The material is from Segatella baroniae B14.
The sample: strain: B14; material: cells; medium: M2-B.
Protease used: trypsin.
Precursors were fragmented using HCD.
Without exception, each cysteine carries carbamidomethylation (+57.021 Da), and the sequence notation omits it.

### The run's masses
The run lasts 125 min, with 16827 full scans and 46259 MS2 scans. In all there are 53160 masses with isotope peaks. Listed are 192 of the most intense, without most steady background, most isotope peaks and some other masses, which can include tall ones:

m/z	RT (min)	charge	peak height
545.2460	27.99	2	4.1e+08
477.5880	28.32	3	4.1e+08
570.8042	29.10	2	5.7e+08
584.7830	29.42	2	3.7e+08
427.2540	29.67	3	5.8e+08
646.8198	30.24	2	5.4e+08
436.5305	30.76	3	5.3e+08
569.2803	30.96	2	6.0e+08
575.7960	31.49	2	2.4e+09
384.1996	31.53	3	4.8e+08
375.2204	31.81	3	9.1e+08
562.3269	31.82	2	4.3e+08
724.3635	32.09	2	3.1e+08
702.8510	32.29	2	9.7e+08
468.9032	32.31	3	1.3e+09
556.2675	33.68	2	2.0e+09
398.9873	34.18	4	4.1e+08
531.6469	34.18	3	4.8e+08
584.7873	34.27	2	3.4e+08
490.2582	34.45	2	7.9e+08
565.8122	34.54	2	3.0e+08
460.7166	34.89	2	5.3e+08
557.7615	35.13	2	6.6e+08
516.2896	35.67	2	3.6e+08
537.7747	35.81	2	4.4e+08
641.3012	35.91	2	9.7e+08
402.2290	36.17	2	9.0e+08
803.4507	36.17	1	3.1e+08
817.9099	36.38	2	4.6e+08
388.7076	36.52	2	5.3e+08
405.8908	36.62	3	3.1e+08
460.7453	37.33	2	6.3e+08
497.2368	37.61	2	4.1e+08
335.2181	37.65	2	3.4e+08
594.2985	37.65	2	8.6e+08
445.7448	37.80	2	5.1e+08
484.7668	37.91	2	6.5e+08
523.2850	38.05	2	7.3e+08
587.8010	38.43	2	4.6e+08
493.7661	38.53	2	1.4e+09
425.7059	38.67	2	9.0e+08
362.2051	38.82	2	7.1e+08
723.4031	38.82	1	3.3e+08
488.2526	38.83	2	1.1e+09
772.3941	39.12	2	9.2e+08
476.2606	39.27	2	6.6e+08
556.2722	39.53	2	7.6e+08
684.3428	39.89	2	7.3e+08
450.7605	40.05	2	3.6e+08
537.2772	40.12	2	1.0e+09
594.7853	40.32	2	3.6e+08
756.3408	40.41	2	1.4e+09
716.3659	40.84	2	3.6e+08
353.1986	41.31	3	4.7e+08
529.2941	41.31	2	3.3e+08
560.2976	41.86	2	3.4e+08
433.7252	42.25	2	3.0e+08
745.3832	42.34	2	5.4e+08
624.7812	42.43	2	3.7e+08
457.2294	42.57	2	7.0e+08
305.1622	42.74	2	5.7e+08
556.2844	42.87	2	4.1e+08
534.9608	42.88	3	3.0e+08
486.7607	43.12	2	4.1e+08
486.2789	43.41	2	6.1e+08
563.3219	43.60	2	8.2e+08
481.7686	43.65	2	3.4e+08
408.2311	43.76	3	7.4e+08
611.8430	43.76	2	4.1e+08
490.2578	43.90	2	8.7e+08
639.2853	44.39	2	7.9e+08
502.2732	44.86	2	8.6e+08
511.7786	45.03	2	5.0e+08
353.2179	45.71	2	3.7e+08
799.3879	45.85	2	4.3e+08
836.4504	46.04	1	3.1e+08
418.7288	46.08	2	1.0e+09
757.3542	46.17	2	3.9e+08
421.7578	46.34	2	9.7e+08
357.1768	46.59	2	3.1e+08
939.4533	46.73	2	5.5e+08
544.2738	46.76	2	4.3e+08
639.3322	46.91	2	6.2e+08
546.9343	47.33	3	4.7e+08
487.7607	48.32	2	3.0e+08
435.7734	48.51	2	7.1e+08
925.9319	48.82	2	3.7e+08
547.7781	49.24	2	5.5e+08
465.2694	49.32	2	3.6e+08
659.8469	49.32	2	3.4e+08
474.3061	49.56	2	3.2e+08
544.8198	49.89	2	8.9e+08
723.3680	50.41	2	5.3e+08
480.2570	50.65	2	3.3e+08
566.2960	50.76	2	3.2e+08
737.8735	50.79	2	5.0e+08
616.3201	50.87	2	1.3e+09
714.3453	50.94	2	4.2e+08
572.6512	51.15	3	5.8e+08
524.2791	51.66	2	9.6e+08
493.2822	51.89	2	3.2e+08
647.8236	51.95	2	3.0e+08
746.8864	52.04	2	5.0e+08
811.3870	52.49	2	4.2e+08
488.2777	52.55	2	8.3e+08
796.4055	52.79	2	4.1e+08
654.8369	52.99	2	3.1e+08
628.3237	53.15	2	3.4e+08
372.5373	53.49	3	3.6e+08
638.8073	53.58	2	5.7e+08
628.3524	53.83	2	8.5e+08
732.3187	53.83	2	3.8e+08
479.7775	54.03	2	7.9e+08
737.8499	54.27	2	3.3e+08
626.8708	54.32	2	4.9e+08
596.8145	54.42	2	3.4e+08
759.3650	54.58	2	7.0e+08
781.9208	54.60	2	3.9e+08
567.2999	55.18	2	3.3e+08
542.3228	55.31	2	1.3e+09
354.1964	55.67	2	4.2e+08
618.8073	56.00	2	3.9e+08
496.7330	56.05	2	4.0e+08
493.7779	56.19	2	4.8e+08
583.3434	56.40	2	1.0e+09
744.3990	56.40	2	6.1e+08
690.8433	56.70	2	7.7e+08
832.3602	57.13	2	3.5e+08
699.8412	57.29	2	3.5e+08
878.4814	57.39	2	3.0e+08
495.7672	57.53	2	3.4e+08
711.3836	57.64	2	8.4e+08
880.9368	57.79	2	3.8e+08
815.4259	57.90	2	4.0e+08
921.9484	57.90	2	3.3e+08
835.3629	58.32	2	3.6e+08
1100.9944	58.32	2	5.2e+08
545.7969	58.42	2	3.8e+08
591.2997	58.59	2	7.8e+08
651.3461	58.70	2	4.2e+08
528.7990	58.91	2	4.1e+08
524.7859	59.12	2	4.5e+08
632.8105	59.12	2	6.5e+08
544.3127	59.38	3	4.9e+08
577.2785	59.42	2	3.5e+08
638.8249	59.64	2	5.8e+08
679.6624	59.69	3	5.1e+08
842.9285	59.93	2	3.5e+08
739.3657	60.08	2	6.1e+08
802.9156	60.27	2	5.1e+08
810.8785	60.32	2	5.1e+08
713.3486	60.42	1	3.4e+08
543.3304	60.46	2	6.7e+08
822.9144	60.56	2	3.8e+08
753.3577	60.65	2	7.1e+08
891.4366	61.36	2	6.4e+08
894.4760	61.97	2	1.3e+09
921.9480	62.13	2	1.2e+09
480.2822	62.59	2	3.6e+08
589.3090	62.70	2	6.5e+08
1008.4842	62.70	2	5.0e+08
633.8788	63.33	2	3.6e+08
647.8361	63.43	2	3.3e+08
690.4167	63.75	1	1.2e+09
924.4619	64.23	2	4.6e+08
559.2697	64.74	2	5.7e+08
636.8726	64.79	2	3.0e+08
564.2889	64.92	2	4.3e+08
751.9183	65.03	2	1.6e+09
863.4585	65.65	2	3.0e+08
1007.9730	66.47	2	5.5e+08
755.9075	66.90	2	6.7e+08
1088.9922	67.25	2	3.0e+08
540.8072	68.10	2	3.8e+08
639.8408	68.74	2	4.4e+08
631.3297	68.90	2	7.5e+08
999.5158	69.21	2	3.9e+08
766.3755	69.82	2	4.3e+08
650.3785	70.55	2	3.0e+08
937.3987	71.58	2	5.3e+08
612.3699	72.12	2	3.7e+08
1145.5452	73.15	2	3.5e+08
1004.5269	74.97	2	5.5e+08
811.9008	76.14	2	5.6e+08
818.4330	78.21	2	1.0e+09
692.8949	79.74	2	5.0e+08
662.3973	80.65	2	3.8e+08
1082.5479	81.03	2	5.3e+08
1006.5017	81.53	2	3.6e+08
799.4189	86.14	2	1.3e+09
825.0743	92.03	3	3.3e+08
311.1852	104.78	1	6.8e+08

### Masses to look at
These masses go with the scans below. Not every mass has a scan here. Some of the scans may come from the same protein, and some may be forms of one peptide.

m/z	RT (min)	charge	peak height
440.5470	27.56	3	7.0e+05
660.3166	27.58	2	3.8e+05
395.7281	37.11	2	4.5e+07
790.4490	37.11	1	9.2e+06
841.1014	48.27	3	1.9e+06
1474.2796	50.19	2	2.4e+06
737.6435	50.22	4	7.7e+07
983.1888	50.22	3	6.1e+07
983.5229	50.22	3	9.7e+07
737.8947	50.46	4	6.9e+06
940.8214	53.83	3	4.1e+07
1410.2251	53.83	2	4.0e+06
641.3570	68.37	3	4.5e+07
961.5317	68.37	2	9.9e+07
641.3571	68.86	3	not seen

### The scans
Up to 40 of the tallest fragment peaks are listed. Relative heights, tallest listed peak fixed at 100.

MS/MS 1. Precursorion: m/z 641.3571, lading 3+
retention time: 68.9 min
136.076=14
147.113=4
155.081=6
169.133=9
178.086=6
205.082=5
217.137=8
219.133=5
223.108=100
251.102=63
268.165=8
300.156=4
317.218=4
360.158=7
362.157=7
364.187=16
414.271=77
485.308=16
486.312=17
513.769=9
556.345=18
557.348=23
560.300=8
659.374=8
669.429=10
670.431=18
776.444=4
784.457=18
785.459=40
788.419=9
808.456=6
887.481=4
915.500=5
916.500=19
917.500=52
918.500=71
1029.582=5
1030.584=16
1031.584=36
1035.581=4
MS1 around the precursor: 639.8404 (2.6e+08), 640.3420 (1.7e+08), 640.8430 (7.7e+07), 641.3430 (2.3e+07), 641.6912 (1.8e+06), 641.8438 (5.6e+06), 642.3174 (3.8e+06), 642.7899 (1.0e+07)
Assigned peaks:
147.113: y1
560.300: y5
659.374: y6
788.419: y7
808.456: b9
887.481: y8
917.500: y18-NH3(2+)
1035.581: b11
Peptide call: APLPGTITGINVEVGQEVK [good, 90%]
Probable second peptide in the scan: SYIMDIAAPGLK [z=2] - b2 251.102, y3 317.218, b3 364.187, y4 414.271, y5 485.308, y6 556.345, y7 669.429, y8 784.457, y9 915.500

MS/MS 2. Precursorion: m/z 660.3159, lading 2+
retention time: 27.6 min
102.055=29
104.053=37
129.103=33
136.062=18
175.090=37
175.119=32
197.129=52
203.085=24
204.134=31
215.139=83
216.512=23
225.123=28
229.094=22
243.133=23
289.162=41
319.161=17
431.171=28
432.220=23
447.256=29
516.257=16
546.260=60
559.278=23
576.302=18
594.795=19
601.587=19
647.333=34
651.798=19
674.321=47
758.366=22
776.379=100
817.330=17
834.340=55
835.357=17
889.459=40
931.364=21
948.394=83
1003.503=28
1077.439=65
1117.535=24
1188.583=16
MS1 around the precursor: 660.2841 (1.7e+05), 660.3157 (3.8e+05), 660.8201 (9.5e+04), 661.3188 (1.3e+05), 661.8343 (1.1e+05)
Assigned peaks:
102.055: immonium E
104.053: immonium M
129.103: y1-H2O
175.090: a2
203.085: b2
204.134: y2
215.139: internal IE-CO
225.123: internal IE-H2O
229.094: internal NN
243.133: internal IE
319.161: y3
431.171: b4
447.256: y4
559.278: y10(2+)
576.302: y5
594.795: y11(2+)
647.333: y6
651.798: prec-NH3(2+)
758.366: y7-H2O
776.379: y7
889.459: y8
1003.503: y9
1188.583: y11
Peptide call: MANNIEAEKDGK [firm, 99%]

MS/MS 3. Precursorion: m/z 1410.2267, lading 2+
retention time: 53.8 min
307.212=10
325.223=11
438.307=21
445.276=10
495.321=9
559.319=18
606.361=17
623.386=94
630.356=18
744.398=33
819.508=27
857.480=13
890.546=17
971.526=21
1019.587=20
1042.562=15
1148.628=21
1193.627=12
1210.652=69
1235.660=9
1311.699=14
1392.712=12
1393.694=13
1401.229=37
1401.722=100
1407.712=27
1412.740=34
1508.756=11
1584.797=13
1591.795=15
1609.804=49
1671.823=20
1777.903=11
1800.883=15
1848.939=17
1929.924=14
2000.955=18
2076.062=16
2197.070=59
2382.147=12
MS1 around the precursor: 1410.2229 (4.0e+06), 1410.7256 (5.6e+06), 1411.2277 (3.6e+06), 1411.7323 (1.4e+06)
Assigned peaks:
307.212: b3-H2O
325.223: b3
438.307: b4
445.276: y4
559.319: y5
606.361: b6-NH3
623.386: b6
630.356: y6
744.398: y7
819.508: b8
857.480: y8
890.546: b9
971.526: y9
1019.587: b10
1042.562: y10
1148.628: b11
1193.627: y12-NH3
1210.652: y12
1235.660: b12
1311.699: y13
1401.229: prec-H2O(2+)
1401.722: prec-NH3(2+)
1407.712: b14
1412.740: y14
1508.756: b15
1584.797: y16
1591.795: b16-H2O
1609.804: b16
1671.823: y17
1777.903: b18
1800.883: y18
1848.939: b19
1929.924: y19
2000.955: y20
2076.062: b21
2197.070: y22
2382.147: y24
Peptide call: KPVLGQPVAEESGDTTPAANINANNAIK [firm, 99%]

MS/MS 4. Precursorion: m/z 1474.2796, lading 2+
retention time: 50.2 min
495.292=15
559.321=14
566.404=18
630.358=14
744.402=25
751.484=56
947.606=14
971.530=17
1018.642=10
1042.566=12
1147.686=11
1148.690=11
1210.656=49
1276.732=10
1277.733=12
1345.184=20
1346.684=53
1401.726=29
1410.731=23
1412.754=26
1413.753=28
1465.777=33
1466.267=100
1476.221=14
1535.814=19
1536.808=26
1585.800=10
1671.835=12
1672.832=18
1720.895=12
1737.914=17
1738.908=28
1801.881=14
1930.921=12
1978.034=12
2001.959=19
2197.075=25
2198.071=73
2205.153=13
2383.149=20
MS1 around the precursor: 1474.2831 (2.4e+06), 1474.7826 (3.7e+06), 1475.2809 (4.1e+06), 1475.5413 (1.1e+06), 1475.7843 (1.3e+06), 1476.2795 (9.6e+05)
Relative to scan 3, this peptide measures about 128.11 Da heavier. Shared peaks include that scan's y6, y7, y9, y10, y12, y14, y17 and y22. Shifted by that mass: that scan's b4 to 566.404 (b5 here), b6 to 751.484 (b7 here), b8 to 947.606 (b9 here), b9 to 1018.642 (b10 here), b10 to 1147.686 (b11 here).
Assigned peaks:
495.292: internal PVLGQ
559.321: y5
566.404: b5
630.358: y6
744.402: y7
751.484: b7
947.606: b9
971.530: y9
1018.642: b10
1042.566: y10
1147.686: b11
1148.690: b11 isotope
1210.656: y12
1276.732: b12
1277.733: b12 isotope
1401.726: y28-NH3(2+)
1412.754: y14
1413.753: y14 isotope
1465.777: prec-NH3(2+)
1466.267: prec-NH3(2+) isotope
1535.814: b15
1536.808: b15 isotope
1671.835: y17
1672.832: y17 isotope
1737.914: b17
1738.908: b17 isotope
2197.075: y22
Peptide call: KKPVLGQPVAEESGDTTPAANINANNAIK [good, 90%]

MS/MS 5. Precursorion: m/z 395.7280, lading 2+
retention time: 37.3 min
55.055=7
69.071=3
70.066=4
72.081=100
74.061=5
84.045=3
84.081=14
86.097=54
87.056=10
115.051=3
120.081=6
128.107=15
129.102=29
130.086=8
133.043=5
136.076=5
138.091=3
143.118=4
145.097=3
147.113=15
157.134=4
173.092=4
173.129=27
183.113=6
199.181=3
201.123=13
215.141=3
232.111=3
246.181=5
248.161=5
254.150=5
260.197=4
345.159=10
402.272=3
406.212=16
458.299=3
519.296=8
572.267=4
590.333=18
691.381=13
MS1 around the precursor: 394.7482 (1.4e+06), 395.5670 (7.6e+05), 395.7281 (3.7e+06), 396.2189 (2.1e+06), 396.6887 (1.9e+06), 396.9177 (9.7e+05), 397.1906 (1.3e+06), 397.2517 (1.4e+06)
Assigned peaks:
72.081: immonium V
74.061: immonium T
84.081: immonium K-NH3
86.097: immonium L/I
129.102: y1-H2O
130.086: y1-NH3
133.043: immonium C(cam)
145.097: internal TA-CO
147.113: y1
173.092: internal TA
173.129: a2
183.113: b2-H2O
201.123: b2
246.181: y2
254.150: b3-H2O
345.159: internal AIC
406.212: y3
519.296: y4
590.333: y5
691.381: y6
Peptide call: VTAICVK [firm, 99%]

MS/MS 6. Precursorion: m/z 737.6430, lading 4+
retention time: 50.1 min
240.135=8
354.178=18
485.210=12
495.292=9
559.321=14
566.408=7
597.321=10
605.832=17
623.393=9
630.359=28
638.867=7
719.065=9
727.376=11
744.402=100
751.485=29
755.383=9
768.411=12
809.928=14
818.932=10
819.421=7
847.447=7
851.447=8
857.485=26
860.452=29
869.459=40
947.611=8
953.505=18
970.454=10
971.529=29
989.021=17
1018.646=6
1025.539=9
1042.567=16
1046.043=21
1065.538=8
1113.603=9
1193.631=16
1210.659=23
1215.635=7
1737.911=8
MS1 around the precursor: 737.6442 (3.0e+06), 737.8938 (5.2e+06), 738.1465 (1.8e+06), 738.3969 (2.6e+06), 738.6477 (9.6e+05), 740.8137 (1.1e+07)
Same neutral mass as scan 4, in a different charge state and at about the same time. Shared peaks include scan 4's b10, b17, y5, y6, y7, y9, y10 and y12.
Assigned peaks:
240.135: internal PAA
354.178: internal PAAN
495.292: internal PVLGQ
559.321: y5
566.408: b5
597.321: y12-NH3(2+)
605.832: y12(2+)
630.359: y6
638.867: b12(2+)
727.376: y7-NH3
744.402: y7
751.485: b7
755.383: y15-H2O(2+)
768.411: b15(2+)
809.928: b16-H2O(2+)
818.932: b16(2+)
857.485: y8
860.452: b17-H2O(2+)
869.459: b17(2+)
947.611: b9
953.505: b19(2+)
971.529: y9
989.021: b20(2+)
1018.646: b10
1025.539: y10-NH3
1042.567: y10
1046.043: b21(2+)
1113.603: y11
1193.631: y12-NH3
1210.659: y12
1737.911: b17
Peptide call: KKPVLGQPVAEESGDTTPAANINANNAIK [firm, 99%]

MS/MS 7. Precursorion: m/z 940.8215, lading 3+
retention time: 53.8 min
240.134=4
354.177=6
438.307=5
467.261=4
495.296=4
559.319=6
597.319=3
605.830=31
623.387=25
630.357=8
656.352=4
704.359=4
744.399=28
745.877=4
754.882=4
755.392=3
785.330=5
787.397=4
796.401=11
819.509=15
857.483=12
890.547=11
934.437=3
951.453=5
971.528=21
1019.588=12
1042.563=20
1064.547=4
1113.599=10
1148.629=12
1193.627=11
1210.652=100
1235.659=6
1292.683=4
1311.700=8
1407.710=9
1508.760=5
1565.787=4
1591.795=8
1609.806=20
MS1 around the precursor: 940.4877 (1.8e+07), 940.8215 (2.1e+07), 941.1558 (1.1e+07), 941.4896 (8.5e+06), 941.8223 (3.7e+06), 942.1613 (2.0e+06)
Assigned peaks:
240.134: internal PAA
354.177: internal PAAN
438.307: b4
467.261: internal PAANI
495.296: internal PVLGQ
559.319: y5
597.319: y12-NH3(2+)
605.830: y12(2+)
623.387: b6
630.357: y6
656.352: y13(2+)
704.359: b14(2+)
744.399: y7
745.877: b15-H2O(2+)
754.882: b15(2+)
755.392: y15-H2O(2+)
796.401: b16-H2O(2+)
819.509: b8
857.483: y8
890.547: b9
971.528: y9
1019.588: b10
1042.563: y10
1113.599: y11
1148.629: b11
1193.627: y12-NH3
1210.652: y12
1235.659: b12
1292.683: b13
1311.700: y13
1407.710: b14
1508.760: b15
1591.795: b16-H2O
1609.806: b16
Peptide call: KPVLGQPVAEESGDTTPAANINANNAIK selected as M+1 [firm, 99%]

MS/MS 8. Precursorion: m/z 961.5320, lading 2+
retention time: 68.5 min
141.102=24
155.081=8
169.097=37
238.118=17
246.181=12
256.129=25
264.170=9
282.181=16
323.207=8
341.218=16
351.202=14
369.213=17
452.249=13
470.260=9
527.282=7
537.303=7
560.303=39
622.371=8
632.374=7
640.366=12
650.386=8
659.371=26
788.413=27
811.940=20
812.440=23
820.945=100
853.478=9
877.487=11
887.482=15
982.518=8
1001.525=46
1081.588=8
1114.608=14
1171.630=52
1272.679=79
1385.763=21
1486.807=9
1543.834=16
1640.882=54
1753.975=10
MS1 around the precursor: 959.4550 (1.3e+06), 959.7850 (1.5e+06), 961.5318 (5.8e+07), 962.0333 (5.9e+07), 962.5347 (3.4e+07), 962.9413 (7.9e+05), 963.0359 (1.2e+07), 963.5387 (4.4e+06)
Same neutral mass as scan 1, at another charge and at about the same time. Shared peaks include that scan's y5, y6, y7 and y8.
Assigned peaks:
141.102: a2
155.081: internal PG
169.097: b2
238.118: internal PGT-H2O
246.181: y2
256.129: internal PGT
264.170: b3-H2O
282.181: b3
369.213: internal LPGT
470.260: internal PGTIT
527.282: internal PGTITG
537.303: b6
560.303: y5
632.374: b7-H2O
650.386: b7
659.371: y6
788.413: y7
811.940: y16-H2O(2+)
812.440: y16-H2O(2+) isotope
820.945: y16(2+)
877.487: y17(2+)
887.482: y8
1001.525: y9
1114.608: y10
1171.630: y11
1272.679: y12
1385.763: y13
1486.807: y14
1543.834: y15
1640.882: y16
1753.975: y17
Peptide call: APLPGTITGINVEVGQEVK [firm, 99%]

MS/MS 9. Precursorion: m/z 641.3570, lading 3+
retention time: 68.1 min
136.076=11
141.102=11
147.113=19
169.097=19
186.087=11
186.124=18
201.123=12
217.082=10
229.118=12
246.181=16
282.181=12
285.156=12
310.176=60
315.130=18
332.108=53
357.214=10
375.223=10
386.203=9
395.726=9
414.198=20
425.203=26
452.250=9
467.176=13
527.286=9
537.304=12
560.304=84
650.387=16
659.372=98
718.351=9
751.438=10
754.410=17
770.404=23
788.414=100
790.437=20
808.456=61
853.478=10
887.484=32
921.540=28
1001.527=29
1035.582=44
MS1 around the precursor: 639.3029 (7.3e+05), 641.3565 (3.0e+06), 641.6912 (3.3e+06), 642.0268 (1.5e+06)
Same neutral mass as scan 8, in a different charge state and at about the same time. Recurring here: scan 8's b6, b7, y2, y5, y6, y7, y8 and y9.
Assigned peaks:
141.102: a2
147.113: y1
169.097: b2
186.087: internal GQ
201.123: internal VE-CO
229.118: internal VE
246.181: y2
282.181: b3
285.156: internal GIN
315.130: internal GQE
357.214: y3-H2O
375.223: y3
386.203: internal TGIN
414.198: internal EVGQ
527.286: internal PGTITG
537.304: b6
560.304: y5
650.387: b7
659.372: y6
751.438: b8
770.404: y7-H2O
788.414: y7
808.456: b9
887.484: y8
921.540: b10
1001.527: y9
1035.582: b11
Peptide call: APLPGTITGINVEVGQEVK [firm, 98%]

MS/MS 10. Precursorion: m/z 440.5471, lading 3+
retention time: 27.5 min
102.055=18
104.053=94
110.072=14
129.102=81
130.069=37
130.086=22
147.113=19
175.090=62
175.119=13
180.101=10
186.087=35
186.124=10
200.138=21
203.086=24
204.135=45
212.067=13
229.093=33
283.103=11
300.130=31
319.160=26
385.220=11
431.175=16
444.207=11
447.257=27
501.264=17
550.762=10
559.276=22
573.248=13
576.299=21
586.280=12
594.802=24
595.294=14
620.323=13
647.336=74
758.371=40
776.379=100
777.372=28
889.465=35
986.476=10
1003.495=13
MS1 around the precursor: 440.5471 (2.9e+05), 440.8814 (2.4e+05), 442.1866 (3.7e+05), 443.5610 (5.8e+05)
Same neutral mass as scan 2, at another charge and at about the same time. Shared peaks include scan 2's y4, y5, y6, y7, y8, y9, y10(2+) and y11(2+).
Assigned peaks:
102.055: immonium E
104.053: immonium M
129.102: y1-H2O
130.086: y1-NH3
147.113: y1
175.090: a2
186.087: internal AN
186.124: y2-H2O
203.086: b2
204.135: y2
229.093: internal NN
300.130: internal ANN
319.160: y3
431.175: b4
444.207: internal AEKD
447.257: y4
550.762: y10-NH3(2+)
559.276: y10(2+)
576.299: y5
586.280: y11-NH3(2+)
594.802: y11(2+)
647.336: y6
758.371: y7-H2O
776.379: y7
889.465: y8
986.476: y9-NH3
1003.495: y9
Peptide call: MANNIEAEKDGK [firm, 99%]

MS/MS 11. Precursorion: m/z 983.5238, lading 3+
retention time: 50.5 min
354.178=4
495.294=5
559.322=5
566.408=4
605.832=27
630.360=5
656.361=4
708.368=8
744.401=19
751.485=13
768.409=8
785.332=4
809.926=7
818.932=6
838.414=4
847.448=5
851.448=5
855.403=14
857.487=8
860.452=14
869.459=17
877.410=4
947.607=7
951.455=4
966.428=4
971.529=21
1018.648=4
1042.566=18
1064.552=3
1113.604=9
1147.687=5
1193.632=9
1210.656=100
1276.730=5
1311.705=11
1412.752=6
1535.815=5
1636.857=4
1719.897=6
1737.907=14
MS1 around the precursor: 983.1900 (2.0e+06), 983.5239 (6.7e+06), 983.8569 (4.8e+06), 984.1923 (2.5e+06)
Assigned peaks:
354.178: internal PAAN
495.294: internal PVLGQ
559.322: y5
566.408: b5
605.832: y12(2+)
630.360: y6
656.361: y13(2+)
744.401: y7
751.485: b7
768.409: b15(2+)
809.926: b16-H2O(2+)
818.932: b16(2+)
857.487: y8
860.452: b17-H2O(2+)
869.459: b17(2+)
947.607: b9
971.529: y9
1018.648: b10
1042.566: y10
1113.604: y11
1147.687: b11
1193.632: y12-NH3
1210.656: y12
1276.730: b12
1311.705: y13
1412.752: y14
1535.815: b15
1636.857: b16
1719.897: b17-H2O
1737.907: b17
Peptide call: KKPVLGQPVAEESGDTTPAANINANNAIK selected as M+1 [firm, 99%]

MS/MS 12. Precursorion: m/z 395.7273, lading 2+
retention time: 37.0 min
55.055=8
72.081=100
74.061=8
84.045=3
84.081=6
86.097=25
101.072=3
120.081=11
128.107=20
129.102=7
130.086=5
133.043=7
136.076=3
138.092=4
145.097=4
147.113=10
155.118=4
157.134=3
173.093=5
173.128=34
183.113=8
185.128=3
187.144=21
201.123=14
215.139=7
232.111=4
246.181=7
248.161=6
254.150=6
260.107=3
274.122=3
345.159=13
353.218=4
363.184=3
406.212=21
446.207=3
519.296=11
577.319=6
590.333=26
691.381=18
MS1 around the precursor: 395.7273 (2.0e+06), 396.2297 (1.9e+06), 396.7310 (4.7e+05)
The same precursor as scan 5 and at about the same time. The peaks in common include scan 5's b2, y1, y2, y3, y4, y5 and y6.
Assigned peaks:
72.081: immonium V
74.061: immonium T
84.081: immonium K-NH3
86.097: immonium L/I
129.102: y1-H2O
130.086: y1-NH3
133.043: immonium C(cam)
145.097: internal TA-CO
147.113: y1
157.134: internal AI-CO
173.093: internal TA
173.128: a2
183.113: b2-H2O
185.128: internal AI
201.123: b2
232.111: internal CV-CO
246.181: y2
254.150: b3-H2O
260.107: internal CV
274.122: internal IC
345.159: internal AIC
406.212: y3
446.207: internal TAIC
519.296: y4
590.333: y5
691.381: y6
Peptide call: VTAICVK [firm, 99%]

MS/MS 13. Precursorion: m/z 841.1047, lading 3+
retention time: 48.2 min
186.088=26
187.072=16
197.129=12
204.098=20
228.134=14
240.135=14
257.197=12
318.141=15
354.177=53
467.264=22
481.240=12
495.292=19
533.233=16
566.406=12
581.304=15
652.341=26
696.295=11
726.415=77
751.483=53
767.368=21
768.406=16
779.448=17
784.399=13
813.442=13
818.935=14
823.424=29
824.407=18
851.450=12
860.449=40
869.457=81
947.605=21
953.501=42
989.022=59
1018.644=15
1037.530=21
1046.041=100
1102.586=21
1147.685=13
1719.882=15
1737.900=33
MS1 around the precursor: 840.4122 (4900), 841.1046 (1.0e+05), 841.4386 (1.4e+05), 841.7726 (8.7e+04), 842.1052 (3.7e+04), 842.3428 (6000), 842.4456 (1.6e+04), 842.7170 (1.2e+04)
Relative to scan 6, this peptide measures about 426.25 Da lighter. The peaks in common include that scan's b10, b15(2+), b16(2+), b17, b17(2+), b19(2+), b20(2+) and b21(2+). Moved by the same mass: that scan's y12 to 784.399 (y8 here).
Assigned peaks:
186.088: y2-H2O
187.072: y2-NH3
197.129: internal PV
204.098: y2
228.134: internal NI
240.135: internal PAA
257.197: b2
318.141: y3
354.177: internal PAAN
467.264: internal PAANI
495.292: internal PVLGQ
566.406: b5
581.304: internal PAANIN
751.483: b7
767.368: y8-NH3
768.406: b15(2+)
784.399: y8
818.935: b16(2+)
860.449: b17-H2O(2+)
869.457: b17(2+)
947.605: b9
953.501: b19(2+)
989.022: b20(2+)
1018.644: b10
1037.530: b21-NH3(2+)
1046.041: b21(2+)
1102.586: b22(2+)
1147.685: b11
1719.882: b17-H2O
1737.900: b17
Peptide call: KKPVLGQPVAEESGDTTPAANINAN [firm, 99%]

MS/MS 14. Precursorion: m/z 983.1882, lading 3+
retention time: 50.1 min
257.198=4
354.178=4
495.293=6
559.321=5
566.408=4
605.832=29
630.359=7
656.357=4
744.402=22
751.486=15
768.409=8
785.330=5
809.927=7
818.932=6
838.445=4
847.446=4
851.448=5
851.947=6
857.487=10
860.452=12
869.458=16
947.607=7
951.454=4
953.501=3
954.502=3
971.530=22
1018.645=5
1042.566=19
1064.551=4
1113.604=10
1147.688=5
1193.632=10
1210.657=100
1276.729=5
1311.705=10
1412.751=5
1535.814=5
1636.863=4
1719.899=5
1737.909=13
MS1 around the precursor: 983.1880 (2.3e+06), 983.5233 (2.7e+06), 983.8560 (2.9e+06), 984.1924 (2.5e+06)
The same neutral mass as scan 6, in a different charge state and at about the same time. Recurring here: scan 6's y6, y7, y8, y9, y10, y11, y12 and y12(2+).
Assigned peaks:
257.198: b2
354.178: internal PAAN
495.293: internal PVLGQ
559.321: y5
566.408: b5
605.832: y12(2+)
630.359: y6
656.357: y13(2+)
744.402: y7
751.486: b7
768.409: b15(2+)
809.927: b16-H2O(2+)
818.932: b16(2+)
857.487: y8
860.452: b17-H2O(2+)
869.458: b17(2+)
947.607: b9
953.501: b19(2+)
954.502: y9-NH3
971.530: y9
1018.645: b10
1042.566: y10
1113.604: y11
1147.688: b11
1193.632: y12-NH3
1210.657: y12
1276.729: b12
1311.705: y13
1412.751: y14
1535.814: b15
1636.863: b16
1719.899: b17-H2O
1737.909: b17
Peptide call: KKPVLGQPVAEESGDTTPAANINANNAIK [firm, 99%]

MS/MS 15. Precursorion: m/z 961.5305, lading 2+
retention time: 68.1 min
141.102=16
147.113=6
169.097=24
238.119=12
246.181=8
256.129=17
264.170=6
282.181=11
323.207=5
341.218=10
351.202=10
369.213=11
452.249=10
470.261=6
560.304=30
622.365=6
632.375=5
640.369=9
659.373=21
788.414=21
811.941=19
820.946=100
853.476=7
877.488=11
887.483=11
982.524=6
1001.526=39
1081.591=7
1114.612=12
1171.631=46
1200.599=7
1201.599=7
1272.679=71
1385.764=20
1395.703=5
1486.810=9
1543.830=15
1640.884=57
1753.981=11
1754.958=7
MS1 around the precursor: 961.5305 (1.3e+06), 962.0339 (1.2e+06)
Same neutral mass as scan 9, at another charge and at about the same time. The peaks in common include scan 9's b3, y1, y2, y5, y6, y7, y8 and y9.
Assigned peaks:
141.102: a2
147.113: y1
169.097: b2
238.119: internal PGT-H2O
246.181: y2
256.129: internal PGT
264.170: b3-H2O
282.181: b3
369.213: internal LPGT
470.261: internal PGTIT
560.304: y5
632.375: b7-H2O
659.373: y6
788.414: y7
811.941: y16-H2O(2+)
820.946: y16(2+)
877.488: y17(2+)
887.483: y8
1001.526: y9
1114.612: y10
1171.631: y11
1272.679: y12
1385.764: y13
1486.810: y14
1543.830: y15
1640.884: y16
1753.981: y17
Peptide call: APLPGTITGINVEVGQEVK [firm, 99%]

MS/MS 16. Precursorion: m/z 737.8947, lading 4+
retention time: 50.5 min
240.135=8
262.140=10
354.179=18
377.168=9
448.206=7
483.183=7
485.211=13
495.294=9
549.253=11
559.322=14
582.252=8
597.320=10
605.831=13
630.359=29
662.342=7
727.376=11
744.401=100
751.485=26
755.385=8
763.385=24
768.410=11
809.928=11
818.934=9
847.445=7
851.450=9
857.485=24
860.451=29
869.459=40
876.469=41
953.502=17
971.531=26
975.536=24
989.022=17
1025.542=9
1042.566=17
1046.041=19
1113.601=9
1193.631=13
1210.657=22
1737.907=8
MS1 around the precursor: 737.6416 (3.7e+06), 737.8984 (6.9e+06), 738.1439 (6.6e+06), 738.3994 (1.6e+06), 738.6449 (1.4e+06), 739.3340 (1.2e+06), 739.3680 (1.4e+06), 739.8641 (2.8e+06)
Assigned peaks:
240.135: internal PAA
354.179: internal PAAN
495.294: internal PVLGQ
559.322: y5
597.320: y12-NH3(2+)
605.831: y12(2+)
630.359: y6
727.376: y7-NH3
744.401: y7
751.485: b7
755.385: y15-H2O(2+)
768.410: b15(2+)
809.928: b16-H2O(2+)
818.934: b16(2+)
857.485: y8
860.451: b17-H2O(2+)
869.459: b17(2+)
953.502: b19(2+)
971.531: y9
989.022: b20(2+)
1025.542: y10-NH3
1042.566: y10
1046.041: b21(2+)
1113.601: y11
1193.631: y12-NH3
1210.657: y12
1737.907: b17
Peptide call: KKPVLGQPVAEESGDTTPAANINANNAIK selected as M+1 [good, 90%]

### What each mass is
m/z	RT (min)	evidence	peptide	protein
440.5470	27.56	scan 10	MANNIEAEKDGK	mmdC
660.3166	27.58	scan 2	MANNIEAEKDGK	mmdC
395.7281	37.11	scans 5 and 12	VTAICVK	mmdC
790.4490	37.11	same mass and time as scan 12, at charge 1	VTAICVK	mmdC
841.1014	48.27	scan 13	KKPVLGQPVAEESGDTTPAANINAN	mmdC
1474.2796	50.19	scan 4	KKPVLGQPVAEESGDTTPAANINANNAIK	mmdC
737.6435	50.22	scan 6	KKPVLGQPVAEESGDTTPAANINANNAIK	mmdC
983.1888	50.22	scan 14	KKPVLGQPVAEESGDTTPAANINANNAIK	mmdC
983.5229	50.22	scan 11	KKPVLGQPVAEESGDTTPAANINANNAIK selected as M+1	mmdC
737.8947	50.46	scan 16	KKPVLGQPVAEESGDTTPAANINANNAIK selected as M+1	mmdC
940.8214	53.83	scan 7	KPVLGQPVAEESGDTTPAANINANNAIK selected as M+1	mmdC
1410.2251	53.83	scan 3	KPVLGQPVAEESGDTTPAANINANNAIK	mmdC
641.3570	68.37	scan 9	APLPGTITGINVEVGQEVK	mmdC
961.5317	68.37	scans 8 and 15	APLPGTITGINVEVGQEVK	mmdC
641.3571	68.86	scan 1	APLPGTITGINVEVGQEVK	mmdC

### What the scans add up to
- Scans 1, 2, 3, 4, 5, 6, 7, 8, 9, 10, 11, 12, 13, 14, 15 and 16: 6 peptides of Methylmalonyl-CoA decarboxylase, gamma subunit (mmdC, D8DWA6, Segatella baroniae). These scans cover residues 48-95 and 108-126 of its 141 residues.